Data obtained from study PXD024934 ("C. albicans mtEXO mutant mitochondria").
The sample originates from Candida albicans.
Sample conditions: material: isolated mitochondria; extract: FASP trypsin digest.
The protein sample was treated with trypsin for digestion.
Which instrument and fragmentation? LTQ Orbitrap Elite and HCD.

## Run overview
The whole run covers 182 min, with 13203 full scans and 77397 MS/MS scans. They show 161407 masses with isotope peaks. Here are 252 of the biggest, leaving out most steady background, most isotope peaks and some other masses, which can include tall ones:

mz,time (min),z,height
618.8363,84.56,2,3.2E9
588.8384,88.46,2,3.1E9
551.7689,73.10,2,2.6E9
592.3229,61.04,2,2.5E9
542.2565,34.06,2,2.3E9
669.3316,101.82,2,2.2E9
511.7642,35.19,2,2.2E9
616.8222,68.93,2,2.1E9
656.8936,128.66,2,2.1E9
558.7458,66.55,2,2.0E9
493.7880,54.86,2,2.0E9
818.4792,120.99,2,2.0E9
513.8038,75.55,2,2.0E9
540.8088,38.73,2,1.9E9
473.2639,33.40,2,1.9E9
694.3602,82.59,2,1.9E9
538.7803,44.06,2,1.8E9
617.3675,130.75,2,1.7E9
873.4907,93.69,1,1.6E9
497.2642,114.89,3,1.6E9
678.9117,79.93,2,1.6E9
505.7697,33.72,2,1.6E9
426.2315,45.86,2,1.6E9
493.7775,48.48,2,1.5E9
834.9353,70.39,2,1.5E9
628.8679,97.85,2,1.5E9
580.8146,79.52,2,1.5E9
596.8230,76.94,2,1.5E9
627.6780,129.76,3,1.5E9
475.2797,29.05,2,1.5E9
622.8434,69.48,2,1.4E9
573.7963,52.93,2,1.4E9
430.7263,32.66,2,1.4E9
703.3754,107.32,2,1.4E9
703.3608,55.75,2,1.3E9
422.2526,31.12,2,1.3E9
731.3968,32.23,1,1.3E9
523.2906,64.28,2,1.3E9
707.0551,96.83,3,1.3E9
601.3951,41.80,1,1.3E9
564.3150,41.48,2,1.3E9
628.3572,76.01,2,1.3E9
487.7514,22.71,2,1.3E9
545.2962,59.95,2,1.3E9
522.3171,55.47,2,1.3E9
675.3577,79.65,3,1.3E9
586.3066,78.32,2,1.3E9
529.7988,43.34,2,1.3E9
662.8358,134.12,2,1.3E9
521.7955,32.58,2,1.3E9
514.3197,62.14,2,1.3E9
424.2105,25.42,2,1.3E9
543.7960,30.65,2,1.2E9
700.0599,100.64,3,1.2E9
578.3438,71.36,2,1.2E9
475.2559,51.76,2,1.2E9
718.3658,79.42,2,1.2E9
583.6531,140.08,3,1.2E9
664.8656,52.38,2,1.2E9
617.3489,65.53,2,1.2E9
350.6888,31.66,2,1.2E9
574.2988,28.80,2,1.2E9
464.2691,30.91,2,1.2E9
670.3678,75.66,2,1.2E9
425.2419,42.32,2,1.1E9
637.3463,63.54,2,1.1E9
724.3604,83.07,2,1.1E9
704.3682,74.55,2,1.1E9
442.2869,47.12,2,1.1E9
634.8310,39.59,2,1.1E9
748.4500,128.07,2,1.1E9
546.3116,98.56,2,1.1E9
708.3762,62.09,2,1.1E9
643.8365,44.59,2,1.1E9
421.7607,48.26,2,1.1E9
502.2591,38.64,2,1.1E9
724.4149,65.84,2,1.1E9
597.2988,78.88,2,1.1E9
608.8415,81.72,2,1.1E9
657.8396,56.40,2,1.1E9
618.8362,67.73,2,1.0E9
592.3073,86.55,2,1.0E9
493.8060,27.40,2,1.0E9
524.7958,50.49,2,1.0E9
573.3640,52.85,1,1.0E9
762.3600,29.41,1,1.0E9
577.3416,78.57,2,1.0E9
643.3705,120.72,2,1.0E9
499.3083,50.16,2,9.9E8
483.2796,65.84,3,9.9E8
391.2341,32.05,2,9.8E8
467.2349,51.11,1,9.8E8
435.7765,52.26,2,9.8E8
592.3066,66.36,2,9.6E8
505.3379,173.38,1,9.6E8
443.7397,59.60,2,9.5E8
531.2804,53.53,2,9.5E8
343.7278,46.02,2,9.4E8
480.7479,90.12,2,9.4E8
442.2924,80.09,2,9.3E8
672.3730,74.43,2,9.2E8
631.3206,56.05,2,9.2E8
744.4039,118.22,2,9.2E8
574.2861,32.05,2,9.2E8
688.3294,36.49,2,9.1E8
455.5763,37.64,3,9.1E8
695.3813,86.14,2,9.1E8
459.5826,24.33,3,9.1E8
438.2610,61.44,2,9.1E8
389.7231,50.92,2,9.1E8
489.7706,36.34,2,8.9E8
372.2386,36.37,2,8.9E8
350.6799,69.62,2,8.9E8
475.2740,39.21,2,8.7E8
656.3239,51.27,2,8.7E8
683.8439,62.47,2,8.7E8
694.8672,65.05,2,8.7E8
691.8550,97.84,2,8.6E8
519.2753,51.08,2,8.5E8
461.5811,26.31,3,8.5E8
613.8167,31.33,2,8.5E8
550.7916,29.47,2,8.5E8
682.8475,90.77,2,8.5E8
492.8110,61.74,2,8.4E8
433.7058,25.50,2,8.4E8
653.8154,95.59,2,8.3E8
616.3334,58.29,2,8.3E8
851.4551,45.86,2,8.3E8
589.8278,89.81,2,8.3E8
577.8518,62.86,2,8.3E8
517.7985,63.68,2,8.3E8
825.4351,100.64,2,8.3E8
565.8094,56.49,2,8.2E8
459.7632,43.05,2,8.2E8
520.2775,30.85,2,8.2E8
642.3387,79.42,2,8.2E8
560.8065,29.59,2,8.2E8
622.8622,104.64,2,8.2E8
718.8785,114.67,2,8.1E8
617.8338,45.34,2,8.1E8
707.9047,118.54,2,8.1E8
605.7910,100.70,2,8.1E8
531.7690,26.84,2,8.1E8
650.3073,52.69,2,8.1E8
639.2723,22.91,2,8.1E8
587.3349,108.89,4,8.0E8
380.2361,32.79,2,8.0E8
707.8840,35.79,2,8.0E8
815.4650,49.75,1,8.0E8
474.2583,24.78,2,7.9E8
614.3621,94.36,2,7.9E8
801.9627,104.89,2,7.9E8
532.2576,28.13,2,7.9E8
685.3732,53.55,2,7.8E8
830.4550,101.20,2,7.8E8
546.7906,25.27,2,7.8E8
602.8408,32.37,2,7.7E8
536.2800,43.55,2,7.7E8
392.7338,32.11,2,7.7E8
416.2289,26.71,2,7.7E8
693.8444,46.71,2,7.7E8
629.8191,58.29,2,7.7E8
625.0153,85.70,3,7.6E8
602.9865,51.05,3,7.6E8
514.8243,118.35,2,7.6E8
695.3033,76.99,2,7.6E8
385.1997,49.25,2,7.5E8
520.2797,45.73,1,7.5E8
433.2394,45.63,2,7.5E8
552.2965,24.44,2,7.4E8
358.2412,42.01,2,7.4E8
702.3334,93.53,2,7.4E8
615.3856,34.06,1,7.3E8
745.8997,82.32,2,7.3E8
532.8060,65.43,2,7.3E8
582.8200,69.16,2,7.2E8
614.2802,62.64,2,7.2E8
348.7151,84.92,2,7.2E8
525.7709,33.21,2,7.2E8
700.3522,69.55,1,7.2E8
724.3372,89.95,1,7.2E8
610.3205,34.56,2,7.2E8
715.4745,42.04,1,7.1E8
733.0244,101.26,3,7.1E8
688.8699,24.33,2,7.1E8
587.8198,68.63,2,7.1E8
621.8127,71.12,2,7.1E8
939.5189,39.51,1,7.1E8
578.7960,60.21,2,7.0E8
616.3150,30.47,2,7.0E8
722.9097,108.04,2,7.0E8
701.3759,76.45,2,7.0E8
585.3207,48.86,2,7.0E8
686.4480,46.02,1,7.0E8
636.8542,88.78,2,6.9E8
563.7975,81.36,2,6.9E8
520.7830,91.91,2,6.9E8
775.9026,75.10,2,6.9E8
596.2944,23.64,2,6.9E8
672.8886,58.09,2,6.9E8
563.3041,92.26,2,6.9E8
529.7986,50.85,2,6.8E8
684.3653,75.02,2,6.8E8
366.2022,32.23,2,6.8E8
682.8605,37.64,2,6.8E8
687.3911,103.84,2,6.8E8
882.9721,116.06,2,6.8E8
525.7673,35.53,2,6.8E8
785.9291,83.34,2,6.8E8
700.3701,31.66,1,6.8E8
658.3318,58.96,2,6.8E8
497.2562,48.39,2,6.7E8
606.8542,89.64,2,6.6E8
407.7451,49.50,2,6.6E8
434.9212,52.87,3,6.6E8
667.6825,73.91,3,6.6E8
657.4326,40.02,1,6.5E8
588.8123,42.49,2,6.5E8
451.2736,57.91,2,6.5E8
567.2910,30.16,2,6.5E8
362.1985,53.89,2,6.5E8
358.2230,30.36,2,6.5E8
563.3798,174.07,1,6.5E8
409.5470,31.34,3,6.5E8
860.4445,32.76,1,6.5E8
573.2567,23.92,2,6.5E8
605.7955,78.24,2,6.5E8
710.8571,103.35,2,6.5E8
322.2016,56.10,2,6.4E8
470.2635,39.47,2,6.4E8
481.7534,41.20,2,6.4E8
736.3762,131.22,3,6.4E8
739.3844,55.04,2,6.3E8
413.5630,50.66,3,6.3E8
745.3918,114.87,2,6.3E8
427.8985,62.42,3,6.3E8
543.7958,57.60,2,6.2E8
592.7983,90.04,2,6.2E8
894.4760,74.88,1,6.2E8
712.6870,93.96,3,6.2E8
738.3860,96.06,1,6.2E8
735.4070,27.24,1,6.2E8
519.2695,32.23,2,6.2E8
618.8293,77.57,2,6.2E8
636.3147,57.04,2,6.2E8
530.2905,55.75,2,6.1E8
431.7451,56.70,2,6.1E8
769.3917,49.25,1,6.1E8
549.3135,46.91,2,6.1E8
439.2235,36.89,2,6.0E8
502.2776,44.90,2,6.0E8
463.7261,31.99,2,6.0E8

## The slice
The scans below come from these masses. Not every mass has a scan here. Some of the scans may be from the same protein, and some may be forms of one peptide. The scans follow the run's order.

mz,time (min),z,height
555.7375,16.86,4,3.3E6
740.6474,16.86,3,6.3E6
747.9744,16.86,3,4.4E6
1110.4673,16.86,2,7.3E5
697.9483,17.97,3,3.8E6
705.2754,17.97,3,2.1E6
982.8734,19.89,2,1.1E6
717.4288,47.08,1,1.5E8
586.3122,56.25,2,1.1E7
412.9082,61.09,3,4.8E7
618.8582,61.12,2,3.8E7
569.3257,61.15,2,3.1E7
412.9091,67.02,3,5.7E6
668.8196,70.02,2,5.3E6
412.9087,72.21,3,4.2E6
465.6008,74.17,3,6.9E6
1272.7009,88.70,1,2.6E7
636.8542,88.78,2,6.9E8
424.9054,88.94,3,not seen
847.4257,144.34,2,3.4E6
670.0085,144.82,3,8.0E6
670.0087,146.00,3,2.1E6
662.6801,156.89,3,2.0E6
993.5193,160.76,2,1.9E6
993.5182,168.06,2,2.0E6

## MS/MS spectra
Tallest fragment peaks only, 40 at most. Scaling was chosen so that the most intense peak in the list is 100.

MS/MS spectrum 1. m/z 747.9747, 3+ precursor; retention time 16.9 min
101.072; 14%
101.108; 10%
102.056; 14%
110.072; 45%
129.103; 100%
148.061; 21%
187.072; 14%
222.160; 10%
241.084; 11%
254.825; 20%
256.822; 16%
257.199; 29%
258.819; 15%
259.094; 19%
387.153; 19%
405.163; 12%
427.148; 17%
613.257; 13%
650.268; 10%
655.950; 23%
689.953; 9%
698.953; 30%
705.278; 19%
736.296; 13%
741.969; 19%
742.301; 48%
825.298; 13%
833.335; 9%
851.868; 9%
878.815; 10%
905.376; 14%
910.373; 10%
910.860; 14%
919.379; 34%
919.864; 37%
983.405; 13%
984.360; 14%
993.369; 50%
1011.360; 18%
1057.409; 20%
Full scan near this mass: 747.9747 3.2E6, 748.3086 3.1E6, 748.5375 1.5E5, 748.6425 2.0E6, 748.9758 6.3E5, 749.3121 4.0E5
Labelled peaks: y1 +E 148.061, y3 +QE 405.163, y9 1011.360, y19++ 993.369, y20++ +K 1057.409, y20+++ 705.278, b2 +KK 257.199, b2++ 129.103, b18++ 919.379, b19++ +Q 983.405, y2-H2O 259.094, y3-H2O 387.153, y19-H2O++ 984.360, b18-H2O++ 910.373, b18-NH3++ 910.860, a1 101.108, prec-H2O+++ 741.969, prec-NH3+++ 742.301, internal-EG 187.072, immonium Q 101.072, immonium E 102.056, immonium H 110.072
Possible peptides:
* KKTEGEGEGEGEGESSSHQEE with a sodium ion in place of a proton (+21.982 Da); the site is not settled (0.40)
Protein: Single-stranded DNA-binding protein (RIM1, Q5AA01), if the peptide is right

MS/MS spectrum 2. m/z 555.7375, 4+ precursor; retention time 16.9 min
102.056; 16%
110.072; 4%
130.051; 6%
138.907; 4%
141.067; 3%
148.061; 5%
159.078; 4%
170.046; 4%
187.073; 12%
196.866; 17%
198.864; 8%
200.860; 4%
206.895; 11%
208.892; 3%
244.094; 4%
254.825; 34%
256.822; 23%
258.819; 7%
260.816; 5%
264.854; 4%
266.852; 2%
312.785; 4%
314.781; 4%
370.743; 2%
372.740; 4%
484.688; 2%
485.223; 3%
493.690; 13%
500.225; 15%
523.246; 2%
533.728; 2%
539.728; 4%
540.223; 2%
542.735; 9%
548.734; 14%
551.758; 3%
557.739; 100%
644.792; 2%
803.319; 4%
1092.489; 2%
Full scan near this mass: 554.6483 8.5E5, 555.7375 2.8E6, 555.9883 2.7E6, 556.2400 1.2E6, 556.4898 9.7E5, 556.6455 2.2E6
Labelled peaks: y1 +E 148.061, y7 803.319, b10++ 523.246, b11++ +G 551.758, b13++ +EG 644.792, y1-H2O 130.051, immonium E 102.056, immonium H 110.072
Possible peptides:
* KKTEGEGEGEGEGESSSHQEE (0.90)
Protein: Single-stranded DNA-binding protein (RIM1, Q5AA01)

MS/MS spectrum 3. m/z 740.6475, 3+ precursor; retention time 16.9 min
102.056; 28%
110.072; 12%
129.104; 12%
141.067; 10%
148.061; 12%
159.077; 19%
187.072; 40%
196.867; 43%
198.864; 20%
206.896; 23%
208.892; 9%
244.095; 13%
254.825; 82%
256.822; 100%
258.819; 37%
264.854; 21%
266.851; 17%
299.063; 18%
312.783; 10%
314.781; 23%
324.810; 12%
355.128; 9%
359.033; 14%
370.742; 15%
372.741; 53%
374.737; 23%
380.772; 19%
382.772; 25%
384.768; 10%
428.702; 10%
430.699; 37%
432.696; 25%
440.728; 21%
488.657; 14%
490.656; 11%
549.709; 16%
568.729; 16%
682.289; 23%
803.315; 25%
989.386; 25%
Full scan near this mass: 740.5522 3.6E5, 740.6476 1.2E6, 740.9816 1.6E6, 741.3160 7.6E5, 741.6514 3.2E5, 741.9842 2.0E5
Labelled peaks: y1 +E 148.061, y7 803.315, y9 +GE 989.386, b2++ +KK 129.104, immonium E 102.056, immonium H 110.072
Possible peptides:
* KKTEGEGEGEGEGESSSHQEE (0.60)
Protein: Single-stranded DNA-binding protein (RIM1, Q5AA01), if the peptide is right

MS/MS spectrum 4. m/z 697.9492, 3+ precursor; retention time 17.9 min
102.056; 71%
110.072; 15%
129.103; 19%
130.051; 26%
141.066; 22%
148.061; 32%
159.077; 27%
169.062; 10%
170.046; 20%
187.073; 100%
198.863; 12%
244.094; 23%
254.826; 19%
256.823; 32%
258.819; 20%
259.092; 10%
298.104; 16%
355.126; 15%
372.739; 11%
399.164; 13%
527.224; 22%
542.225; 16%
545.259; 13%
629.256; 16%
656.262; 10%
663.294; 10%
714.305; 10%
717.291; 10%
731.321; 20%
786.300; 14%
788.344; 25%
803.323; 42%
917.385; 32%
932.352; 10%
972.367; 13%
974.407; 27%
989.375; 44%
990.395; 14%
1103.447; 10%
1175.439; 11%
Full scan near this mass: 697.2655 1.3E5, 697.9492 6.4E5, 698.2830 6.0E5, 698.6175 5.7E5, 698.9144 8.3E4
Labelled peaks: y1 +E 148.061, y4 +HQE 542.225, y5 +S 629.256, y7 +SS 803.323, y8 +E 932.352, y9 +G 989.375, y11 +GE 1175.439, b5 545.259, b7 +GE 731.321, b8 +G 788.344, b9 +E 917.385, b10 +G 974.407, b11 +E 1103.447, y1-H2O 130.051, y2-H2O 259.092, y7-NH3 786.300, y9-NH3 972.367, b7-NH3 714.305, internal-EG-CO 159.077, internal-EG-H2O 169.062, internal-EG 187.073, internal-GEG 244.094, internal-SSSH 399.164, immonium E 102.056, immonium H 110.072
Possible peptides:
* KTEGEGEGEGEGESSSHQEE (0.99)
Protein: Single-stranded DNA-binding protein (RIM1, Q5AA01)

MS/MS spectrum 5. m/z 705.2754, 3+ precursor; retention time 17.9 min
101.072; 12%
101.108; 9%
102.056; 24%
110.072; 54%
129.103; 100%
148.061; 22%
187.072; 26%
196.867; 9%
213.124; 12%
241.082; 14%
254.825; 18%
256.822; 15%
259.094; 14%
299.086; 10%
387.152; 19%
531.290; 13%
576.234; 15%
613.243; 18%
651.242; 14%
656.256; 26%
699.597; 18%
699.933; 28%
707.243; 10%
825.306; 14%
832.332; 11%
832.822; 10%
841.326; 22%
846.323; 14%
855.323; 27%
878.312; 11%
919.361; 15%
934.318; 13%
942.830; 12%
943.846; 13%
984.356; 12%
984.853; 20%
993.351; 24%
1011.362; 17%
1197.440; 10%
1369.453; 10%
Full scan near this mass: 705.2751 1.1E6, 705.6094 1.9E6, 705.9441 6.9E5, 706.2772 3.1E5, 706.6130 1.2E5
Labelled peaks: y1 +E 148.061, y2 +E[+21.9819] 299.086, y5 +SHQ 651.242, y7 +SS 825.306, y9 +GE 1011.362, y11 +GE 1197.440, y17++ 878.312, y18++ +E 942.830, y19++ +T 993.351, y18-NH3++ 934.318, y19-H2O++ 984.356, y19-NH3++ 984.853, b2-NH3 213.124, a1 101.108, prec-NH3+++ 699.597, immonium Q 101.072, immonium E 102.056, immonium H 110.072, prec-NH3+++ isotope 699.933
Possible peptides:
* KTEGEGEGEGEGESSSHQEE and a sodium ion in place of a proton (+21.982 Da), position not fixed by the fragments (0.40)
Protein: Single-stranded DNA-binding protein (RIM1, Q5AA01), if the peptide is right

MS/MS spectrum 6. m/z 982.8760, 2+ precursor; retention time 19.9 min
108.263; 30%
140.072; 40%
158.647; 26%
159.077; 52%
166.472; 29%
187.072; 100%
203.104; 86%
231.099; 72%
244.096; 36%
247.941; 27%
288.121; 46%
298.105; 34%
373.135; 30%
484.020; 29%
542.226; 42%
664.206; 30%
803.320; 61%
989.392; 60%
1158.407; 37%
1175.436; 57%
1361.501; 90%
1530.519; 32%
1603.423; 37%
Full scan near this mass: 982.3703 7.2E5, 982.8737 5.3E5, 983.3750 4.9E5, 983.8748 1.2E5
Labelled peaks: y4 542.226, y7 +SSS 803.320, y9 +GE 989.392, y11 +GE 1175.436, y13 +GE 1361.501, b2 +TE 231.099, b3 +G 288.121, y11-NH3 1158.407, a2 203.104, internal-EG-CO 159.077, internal-EG 187.072, internal-GEG 244.096, internal-EGEG 373.135
Possible peptides:
* TEGEGEGEGEGESSSHQEE isolated at M+1 (0.90)
Protein: Single-stranded DNA-binding protein (RIM1, Q5AA01)

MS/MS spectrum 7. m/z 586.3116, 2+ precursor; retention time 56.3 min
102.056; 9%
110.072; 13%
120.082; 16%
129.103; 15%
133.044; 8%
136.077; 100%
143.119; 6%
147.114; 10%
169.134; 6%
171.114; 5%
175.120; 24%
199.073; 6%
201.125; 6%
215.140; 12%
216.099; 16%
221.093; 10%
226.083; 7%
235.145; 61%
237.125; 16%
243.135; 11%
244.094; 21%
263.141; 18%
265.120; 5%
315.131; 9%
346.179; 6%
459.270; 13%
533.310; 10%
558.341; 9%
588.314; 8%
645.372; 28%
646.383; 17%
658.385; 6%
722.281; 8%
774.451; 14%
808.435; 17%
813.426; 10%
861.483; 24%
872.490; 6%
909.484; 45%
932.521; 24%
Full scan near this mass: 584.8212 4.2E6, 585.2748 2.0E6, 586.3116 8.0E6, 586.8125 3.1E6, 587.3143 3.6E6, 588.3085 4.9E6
Labelled peaks: y1 +R 175.120, y4 +AVN 459.270, y5 +V 558.341, y6 +S 645.372, y7 +Y 808.435, y8 +T 909.484, b2 +YV 263.141, b3-H2O 346.179, a2 235.145, internal-VA-CO 143.119, internal-VA 171.114, internal-VT 201.125, internal-TY-CO 237.125, internal-TY 265.120, immonium Y 136.077
Possible peptides:
* YVTYSVAVNR (0.99)
Protein: Single-stranded DNA-binding protein (RIM1, Q5AA01)

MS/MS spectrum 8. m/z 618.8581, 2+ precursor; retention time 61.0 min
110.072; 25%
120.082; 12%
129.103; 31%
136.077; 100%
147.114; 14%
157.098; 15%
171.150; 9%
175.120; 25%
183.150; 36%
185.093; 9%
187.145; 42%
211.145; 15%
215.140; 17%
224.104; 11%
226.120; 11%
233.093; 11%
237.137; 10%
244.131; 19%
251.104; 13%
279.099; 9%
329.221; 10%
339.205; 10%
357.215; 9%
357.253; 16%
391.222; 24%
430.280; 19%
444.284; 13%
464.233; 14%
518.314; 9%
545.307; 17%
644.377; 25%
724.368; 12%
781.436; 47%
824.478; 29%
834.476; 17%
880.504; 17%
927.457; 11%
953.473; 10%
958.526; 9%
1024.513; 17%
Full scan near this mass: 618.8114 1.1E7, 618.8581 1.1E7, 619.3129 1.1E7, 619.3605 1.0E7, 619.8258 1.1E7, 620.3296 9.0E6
Labelled peaks: y1 +R 175.120, y4 +AAL 430.280, y5 +D 545.307, y6 +V 644.377, y7 +H 781.436, y7++ 391.222, y8 +V 880.504, b2 +VG 157.098, b3 +S 244.131, b4 +L 357.215, b3-H2O 226.120, b4-H2O 339.205, a2 129.103, a4 329.221, immonium H 110.072
Possible peptides:
* VGSLVHVDAALR (0.99)
Protein: Single-stranded DNA-binding protein (RIM1, Q5AA01)

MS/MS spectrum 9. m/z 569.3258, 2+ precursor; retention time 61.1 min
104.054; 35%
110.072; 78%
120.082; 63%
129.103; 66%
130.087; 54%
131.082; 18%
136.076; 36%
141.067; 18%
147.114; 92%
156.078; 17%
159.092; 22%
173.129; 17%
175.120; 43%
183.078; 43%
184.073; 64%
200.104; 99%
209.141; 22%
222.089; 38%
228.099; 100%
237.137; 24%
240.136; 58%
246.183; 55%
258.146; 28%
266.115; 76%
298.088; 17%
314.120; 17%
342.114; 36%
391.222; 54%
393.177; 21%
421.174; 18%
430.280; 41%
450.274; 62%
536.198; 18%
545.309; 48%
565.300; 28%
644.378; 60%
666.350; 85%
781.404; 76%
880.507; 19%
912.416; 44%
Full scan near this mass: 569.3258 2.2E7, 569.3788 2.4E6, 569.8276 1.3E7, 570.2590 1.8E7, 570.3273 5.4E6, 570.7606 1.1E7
Against scan 8, the neutral mass is about 99.06 Da lighter. The two peak together, so the shorter may have broken off the longer in the ion source. The peaks in common include that scan's y1, y4, y5, y6, y7++ and y8. Shifted by that mass: scan 8's b4 to 258.146 (b3 here).
Labelled peaks: y1 +R 175.120, y4 +AAL 430.280, y5 +D 545.309, y6 +V 644.378, y7++ +H 391.222, y8 +V 880.507, b3 +GSL 258.146, b3-H2O 240.136, immonium H 110.072
Possible peptides:
* GSLVHVDAALR (0.99)
Protein: Single-stranded DNA-binding protein (RIM1, Q5AA01)

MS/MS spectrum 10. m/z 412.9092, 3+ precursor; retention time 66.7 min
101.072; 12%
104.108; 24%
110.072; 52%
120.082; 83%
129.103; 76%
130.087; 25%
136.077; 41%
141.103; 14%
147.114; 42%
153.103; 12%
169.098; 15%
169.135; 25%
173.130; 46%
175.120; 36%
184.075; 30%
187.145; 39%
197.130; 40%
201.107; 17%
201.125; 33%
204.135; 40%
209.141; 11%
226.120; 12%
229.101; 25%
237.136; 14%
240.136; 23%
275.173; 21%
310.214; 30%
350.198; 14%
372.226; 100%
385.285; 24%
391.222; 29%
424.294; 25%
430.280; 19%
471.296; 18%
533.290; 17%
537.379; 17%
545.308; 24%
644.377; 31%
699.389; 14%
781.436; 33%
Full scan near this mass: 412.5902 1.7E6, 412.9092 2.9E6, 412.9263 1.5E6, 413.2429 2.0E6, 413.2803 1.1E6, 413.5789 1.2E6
Same neutral mass as scan 8, in a different charge state, but 6 min later. The peaks in common include that scan's y1, y4, y5, y6, y7 and y7++.
Labelled peaks: y1 +R 175.120, y4 +AAL 430.280, y5 +D 545.308, y6 +V 644.377, y7 +H 781.436, y7++ 391.222, b3-H2O 226.120, a2 129.103, immonium H 110.072
Possible peptides:
* VGSLVHVDAALR (0.90)
Protein: Single-stranded DNA-binding protein (RIM1, Q5AA01)
Likely co-fragmented peptide: KVPVLPMVPAGK, 3+, precursor 412.59. Ions: y1 147.114, y2 204.135, y3 275.173, y4 372.226, b4 424.294, y5 471.296, b5 537.379, y7 699.389

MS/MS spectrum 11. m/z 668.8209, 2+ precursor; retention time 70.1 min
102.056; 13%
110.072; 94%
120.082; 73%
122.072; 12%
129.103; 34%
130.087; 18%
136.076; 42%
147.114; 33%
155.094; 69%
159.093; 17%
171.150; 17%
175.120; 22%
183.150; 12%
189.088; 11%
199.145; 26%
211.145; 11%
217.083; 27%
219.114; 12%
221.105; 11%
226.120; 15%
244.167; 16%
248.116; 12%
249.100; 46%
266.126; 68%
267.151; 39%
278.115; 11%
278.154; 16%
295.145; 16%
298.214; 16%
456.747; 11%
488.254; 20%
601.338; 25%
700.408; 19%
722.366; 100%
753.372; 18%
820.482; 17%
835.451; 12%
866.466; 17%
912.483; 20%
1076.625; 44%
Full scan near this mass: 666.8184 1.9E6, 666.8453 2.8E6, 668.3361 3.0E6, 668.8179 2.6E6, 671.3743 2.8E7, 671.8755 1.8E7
Labelled peaks: y1 +R 175.120, y5 722.366, y6 +I 835.451, b2 +ES 217.083, a1 102.056, a2 189.088, immonium Y 136.076, immonium W 159.093
Possible peptides:
* ESNGNIPTWYR (0.90)
Protein: Single-stranded DNA-binding protein (RIM1, Q5AA01)

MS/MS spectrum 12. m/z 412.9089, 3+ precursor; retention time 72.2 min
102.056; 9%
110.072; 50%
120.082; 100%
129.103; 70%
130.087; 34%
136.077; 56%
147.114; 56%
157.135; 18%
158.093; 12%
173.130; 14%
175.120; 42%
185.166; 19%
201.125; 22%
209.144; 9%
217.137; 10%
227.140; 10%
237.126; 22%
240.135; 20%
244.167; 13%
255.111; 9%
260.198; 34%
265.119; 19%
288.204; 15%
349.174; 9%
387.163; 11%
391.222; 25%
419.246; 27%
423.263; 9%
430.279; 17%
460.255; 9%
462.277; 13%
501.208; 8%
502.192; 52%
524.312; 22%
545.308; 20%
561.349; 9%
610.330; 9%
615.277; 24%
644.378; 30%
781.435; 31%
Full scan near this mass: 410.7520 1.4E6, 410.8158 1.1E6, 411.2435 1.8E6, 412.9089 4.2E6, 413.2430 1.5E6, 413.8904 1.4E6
The same precursor as scan 10, but 5 min later. Recurring here: that scan's y1, y4, y5, y6, y7 and y7++.
Labelled peaks: y1 +R 175.120, y2 +L 288.204, y4 +AA 430.279, y5 +D 545.308, y6 +V 644.378, y7 +H 781.435, y7++ 391.222, y1-NH3 158.093, a2 129.103, immonium H 110.072
Possible peptides:
* VGSLVHVDAALR (0.99)
Protein: Single-stranded DNA-binding protein (RIM1, Q5AA01)

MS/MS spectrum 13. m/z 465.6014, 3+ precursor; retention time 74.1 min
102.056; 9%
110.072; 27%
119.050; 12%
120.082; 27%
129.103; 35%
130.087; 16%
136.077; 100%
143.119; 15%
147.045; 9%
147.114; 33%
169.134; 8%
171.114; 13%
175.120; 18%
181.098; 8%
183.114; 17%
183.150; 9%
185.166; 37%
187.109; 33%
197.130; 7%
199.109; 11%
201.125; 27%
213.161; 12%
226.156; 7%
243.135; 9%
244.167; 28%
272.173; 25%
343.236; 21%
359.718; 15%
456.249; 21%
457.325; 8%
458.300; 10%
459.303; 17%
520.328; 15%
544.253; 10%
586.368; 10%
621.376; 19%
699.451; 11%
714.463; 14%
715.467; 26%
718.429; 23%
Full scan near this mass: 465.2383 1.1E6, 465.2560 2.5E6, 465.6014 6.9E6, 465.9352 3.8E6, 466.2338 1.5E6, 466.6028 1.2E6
Labelled peaks: y1 +K 147.114, y2 +P 244.167, y1-H2O 129.103, y1-NH3 130.087, y2-H2O 226.156, immonium H 110.072, immonium Y 136.077
Possible peptides:
* YGGLNVHPSLLPK (0.55)
Protein: methionyl-tRNA formyltransferase (FMT1, A0A1D8PMH2), if the peptide is right

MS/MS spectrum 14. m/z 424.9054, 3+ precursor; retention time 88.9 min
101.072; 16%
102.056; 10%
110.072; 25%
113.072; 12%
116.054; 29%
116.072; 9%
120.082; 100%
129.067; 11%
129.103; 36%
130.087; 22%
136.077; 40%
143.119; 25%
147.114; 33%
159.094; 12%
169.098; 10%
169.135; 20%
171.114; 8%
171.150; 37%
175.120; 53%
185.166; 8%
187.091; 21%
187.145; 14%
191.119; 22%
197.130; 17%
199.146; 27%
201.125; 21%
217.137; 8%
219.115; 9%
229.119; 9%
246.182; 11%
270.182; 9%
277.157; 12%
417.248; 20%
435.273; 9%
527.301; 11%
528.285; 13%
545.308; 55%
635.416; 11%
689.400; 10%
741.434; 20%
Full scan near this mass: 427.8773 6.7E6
Labelled peaks: y1 +R 175.120, y4 +QIE 545.308, y6 +PV 741.434, b2 +VV 199.146, b3 +A 270.182, b4 +F 417.248, y4-H2O 527.301, y4-NH3 528.285, a2 171.150, internal-VA-CO 143.119, internal-PV-CO 169.135, internal-VA 171.114, internal-AF-CO 191.119, internal-PV 197.130, internal-AF 219.115, immonium Q 101.072, immonium E 102.056, immonium F 120.082
Possible peptides:
* VVAFDPVQIER (0.99)
Protein: Single-stranded DNA-binding protein (RIM1, Q5AA01)

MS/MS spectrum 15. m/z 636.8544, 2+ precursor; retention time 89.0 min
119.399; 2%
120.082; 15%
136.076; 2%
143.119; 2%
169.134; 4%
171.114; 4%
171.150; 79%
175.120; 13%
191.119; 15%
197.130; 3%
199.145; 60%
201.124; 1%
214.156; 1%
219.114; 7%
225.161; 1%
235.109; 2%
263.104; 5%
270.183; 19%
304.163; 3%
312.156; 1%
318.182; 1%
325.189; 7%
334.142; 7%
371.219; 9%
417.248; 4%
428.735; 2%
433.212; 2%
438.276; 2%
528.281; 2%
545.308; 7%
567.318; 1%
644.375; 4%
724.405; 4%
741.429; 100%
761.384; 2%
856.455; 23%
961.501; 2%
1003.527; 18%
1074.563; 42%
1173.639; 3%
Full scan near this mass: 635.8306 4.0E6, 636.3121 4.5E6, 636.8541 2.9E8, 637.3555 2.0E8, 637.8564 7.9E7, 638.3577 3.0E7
Same neutral mass as scan 14, in a different charge state and at about the same time. Recurring here: scan 14's b2, b3, b4, y1, y4 and y6.
Labelled peaks: y1 +R 175.120, y2 +E 304.163, y4 +QI 545.308, y5 +V 644.375, y6 +P 741.429, y6++ 371.219, y7++ +D 428.735, y8 +F 1003.527, y9 +A 1074.563, y10 +V 1173.639, b2 +VV 199.145, b3 +A 270.183, b4 +F 417.248, b8 856.455, y4-NH3 528.281, y6-NH3 724.405, a2 171.150, internal-VA-CO 143.119, internal-PV-CO 169.134, internal-VA 171.114, internal-AF-CO 191.119, internal-PV 197.130, internal-AF 219.114, internal-FD-CO 235.109, internal-FD 263.104, internal-DPV 312.156, internal-VAF 318.182, internal-PVQ 325.189, internal-AFD 334.142, internal-VAFD 433.212, internal-PVQI 438.276, internal-PVQIE 567.318, immonium F 120.082
Possible peptides:
* VVAFDPVQIER (0.99)
Protein: Single-stranded DNA-binding protein (RIM1, Q5AA01)

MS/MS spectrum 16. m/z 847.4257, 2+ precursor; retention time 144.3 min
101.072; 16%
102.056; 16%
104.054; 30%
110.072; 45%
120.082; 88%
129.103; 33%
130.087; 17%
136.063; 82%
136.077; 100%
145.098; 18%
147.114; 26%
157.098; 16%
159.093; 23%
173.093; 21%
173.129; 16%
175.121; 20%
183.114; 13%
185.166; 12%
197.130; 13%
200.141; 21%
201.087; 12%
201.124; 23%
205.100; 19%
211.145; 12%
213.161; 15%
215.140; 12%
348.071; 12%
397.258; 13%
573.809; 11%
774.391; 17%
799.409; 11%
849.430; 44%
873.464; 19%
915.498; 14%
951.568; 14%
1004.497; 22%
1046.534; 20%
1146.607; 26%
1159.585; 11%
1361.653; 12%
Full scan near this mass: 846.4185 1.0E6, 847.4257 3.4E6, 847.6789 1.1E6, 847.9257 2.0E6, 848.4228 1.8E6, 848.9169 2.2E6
Labelled peaks: nothing assigned
Possible peptides: not identified

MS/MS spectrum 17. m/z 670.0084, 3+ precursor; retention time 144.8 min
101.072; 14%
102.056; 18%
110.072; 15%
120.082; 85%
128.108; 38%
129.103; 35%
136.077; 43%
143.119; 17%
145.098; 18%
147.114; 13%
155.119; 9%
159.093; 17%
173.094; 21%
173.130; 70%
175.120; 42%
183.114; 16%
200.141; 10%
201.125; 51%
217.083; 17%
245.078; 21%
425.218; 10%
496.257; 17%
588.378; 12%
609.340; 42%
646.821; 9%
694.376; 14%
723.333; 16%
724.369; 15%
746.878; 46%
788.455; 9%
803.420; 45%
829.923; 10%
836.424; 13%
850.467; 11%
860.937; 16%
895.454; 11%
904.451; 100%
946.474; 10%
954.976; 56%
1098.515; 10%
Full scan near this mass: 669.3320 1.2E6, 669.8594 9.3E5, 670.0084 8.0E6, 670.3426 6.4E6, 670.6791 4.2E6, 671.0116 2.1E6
Labelled peaks: y1 +R 175.120, y3 +SY 425.218, y4 +A 496.257, y5 +I 609.340, y11++ 646.821, y13++ +SL 746.878, y14++ +I 803.420, y15++ +D 860.937, y16++ +S 904.451, y17++ +T 954.976, b2 +VT 201.125, y16-H2O++ 895.454, b2-H2O 183.114, a2 173.130, immonium Q 101.072, immonium F 120.082, immonium Y 136.077
Possible peptides:
* VTSDISLIQTGFDIASYR plus a sodium ion in place of a proton (+21.982 Da), site not determined (0.90)
Protein: Single-stranded DNA-binding protein (RIM1, Q5AA01)

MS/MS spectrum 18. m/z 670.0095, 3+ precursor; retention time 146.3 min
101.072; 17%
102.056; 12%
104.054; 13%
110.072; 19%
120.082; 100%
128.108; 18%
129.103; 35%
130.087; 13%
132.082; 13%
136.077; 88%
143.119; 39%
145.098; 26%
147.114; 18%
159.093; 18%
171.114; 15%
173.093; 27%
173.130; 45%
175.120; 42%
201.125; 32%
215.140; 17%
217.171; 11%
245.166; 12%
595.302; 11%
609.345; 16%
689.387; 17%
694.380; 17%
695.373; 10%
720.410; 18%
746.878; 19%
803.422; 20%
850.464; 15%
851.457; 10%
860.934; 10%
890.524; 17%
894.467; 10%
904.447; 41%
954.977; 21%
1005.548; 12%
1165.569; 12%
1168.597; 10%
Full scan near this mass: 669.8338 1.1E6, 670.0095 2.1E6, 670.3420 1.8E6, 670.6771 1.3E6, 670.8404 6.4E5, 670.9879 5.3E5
Labelled peaks: nothing assigned
Possible peptides: unknown

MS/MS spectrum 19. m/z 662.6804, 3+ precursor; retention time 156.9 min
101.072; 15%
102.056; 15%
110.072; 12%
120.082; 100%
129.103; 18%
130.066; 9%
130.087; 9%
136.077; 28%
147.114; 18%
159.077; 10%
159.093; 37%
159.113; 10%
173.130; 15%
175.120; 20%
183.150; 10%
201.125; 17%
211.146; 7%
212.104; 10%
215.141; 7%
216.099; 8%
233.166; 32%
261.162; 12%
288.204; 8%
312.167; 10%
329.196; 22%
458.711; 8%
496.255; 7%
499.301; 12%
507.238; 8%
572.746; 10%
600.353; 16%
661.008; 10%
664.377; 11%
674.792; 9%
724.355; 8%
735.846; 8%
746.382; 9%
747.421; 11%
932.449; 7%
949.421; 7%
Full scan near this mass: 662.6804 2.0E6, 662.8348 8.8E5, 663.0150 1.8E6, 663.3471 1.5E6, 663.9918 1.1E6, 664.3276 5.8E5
Compared with scan 17, this peptide measures about 21.98 Da lighter. The peaks in common include that scan's b2, y1 and y4.
Labelled peaks: y1 +R 175.120, y4 +ASY 496.255, y6 +DI 724.355, b2 +VT 201.125, a2 173.130, immonium Q 101.072, immonium F 120.082, immonium Y 136.077
Possible peptides:
* VTSDISLIQTGFDIASYR (0.60)
Protein: Single-stranded DNA-binding protein (RIM1, Q5AA01), if the peptide is right

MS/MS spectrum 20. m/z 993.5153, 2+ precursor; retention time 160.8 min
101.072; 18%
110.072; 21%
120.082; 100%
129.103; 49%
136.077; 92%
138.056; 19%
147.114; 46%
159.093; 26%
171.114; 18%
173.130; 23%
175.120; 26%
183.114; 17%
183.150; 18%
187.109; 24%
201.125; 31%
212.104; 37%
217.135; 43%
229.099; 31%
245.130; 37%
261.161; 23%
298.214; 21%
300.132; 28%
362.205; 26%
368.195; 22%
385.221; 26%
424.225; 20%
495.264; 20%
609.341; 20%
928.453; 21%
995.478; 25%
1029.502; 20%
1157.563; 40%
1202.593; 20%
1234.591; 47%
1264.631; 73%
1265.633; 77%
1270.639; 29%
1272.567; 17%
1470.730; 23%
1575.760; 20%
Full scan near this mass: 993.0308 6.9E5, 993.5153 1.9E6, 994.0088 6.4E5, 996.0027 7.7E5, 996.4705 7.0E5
Relative to scan 17, this peptide measures about 21.99 Da lighter. Shared peaks include that scan's b2, y1 and y5.
Labelled peaks: y1 +R 175.120, y5 609.341, y8 +GFD 928.453, y9 +T 1029.502, y10 +Q 1157.563, y11 +I 1270.639, b2 +VT 201.125, b2-H2O 183.114, a2 173.130, immonium Q 101.072, immonium F 120.082, immonium Y 136.077
Possible peptides:
* VTSDISLIQTGFDIASYR (0.90)
Protein: Single-stranded DNA-binding protein (RIM1, Q5AA01)

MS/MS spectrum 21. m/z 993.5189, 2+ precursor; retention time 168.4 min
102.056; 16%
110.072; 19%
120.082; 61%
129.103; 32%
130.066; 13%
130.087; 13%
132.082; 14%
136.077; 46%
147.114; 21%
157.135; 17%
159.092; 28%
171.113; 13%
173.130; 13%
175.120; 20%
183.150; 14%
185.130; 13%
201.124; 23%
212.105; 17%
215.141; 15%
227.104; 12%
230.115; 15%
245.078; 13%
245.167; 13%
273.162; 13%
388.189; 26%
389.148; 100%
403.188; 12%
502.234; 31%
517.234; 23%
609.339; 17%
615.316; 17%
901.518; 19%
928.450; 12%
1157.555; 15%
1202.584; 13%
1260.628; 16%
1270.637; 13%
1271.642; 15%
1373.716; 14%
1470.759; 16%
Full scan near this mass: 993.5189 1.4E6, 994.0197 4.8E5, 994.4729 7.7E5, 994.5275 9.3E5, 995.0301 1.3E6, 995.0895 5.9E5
The same precursor as scan 20, but 8 min later. The peaks in common include scan 20's b2, y1, y5, y8, y10 and y11.
Labelled peaks: y1 +R 175.120, y5 609.339, y8 +GFD 928.450, y10 +QT 1157.555, y11 +I 1270.637, y13 +SL 1470.759, b2 +VT 201.124, b4 +SD 403.188, a2 173.130, immonium F 120.082, immonium Y 136.077, y11 isotope 1271.642
Possible peptides:
* VTSDISLIQTGFDIASYR (0.90)
Protein: Single-stranded DNA-binding protein (RIM1, Q5AA01)

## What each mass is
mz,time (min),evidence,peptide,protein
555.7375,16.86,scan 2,KKTEGEGEGEGEGESSSHQEE,RIM1
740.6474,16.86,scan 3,KKTEGEGEGEGEGESSSHQEE (uncertain),"RIM1, if the peptide is right"
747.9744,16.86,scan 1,KKTEGEGEGEGEGESSSHQEE with a sodium ion in place of a proton (+21.982 Da); the site is not settled (only a guess),"RIM1, if the peptide is right"
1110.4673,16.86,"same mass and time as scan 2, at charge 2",KKTEGEGEGEGEGESSSHQEE,RIM1
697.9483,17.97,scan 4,KTEGEGEGEGEGESSSHQEE,RIM1
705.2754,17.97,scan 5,"KTEGEGEGEGEGESSSHQEE, carrying a sodium ion in place of a proton (+21.982 Da) at an undetermined site (only a guess)","RIM1, if the peptide is right"
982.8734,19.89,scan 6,TEGEGEGEGEGESSSHQEE isolated at M+1,RIM1
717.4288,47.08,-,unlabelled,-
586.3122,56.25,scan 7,YVTYSVAVNR,RIM1
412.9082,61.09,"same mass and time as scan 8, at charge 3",VGSLVHVDAALR,RIM1
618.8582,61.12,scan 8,VGSLVHVDAALR,RIM1
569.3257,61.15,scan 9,GSLVHVDAALR,RIM1
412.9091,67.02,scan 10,VGSLVHVDAALR,RIM1
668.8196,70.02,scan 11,ESNGNIPTWYR,RIM1
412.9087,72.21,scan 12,VGSLVHVDAALR,RIM1
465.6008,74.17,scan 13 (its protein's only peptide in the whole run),YGGLNVHPSLLPK (uncertain),"FMT1, if the peptide is right (rests on one peptide)"
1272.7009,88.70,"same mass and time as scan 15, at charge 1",VVAFDPVQIER,RIM1
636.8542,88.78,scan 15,VVAFDPVQIER,RIM1
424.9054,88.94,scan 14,VVAFDPVQIER,RIM1
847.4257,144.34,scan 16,unlabelled,-
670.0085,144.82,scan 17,VTSDISLIQTGFDIASYR with a sodium ion in place of a proton (+21.982 Da); the site is not settled,RIM1
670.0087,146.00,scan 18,unlabelled,-
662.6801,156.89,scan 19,VTSDISLIQTGFDIASYR (uncertain),"RIM1, if the peptide is right"
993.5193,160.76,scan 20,VTSDISLIQTGFDIASYR,RIM1
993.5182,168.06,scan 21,VTSDISLIQTGFDIASYR,RIM1

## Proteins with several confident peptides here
- Scans 2, 4, 6, 7, 8, 9, 10, 11, 12, 14, 15, 17, 20 and 21: 9 peptides of Single-stranded DNA-binding protein (RIM1, Q5AA01). These scans cover residues 41-50, 54-75, 82-93 and 105-143 of its 143 residues. Scans 1, 3, 5 and 19 may belong here too.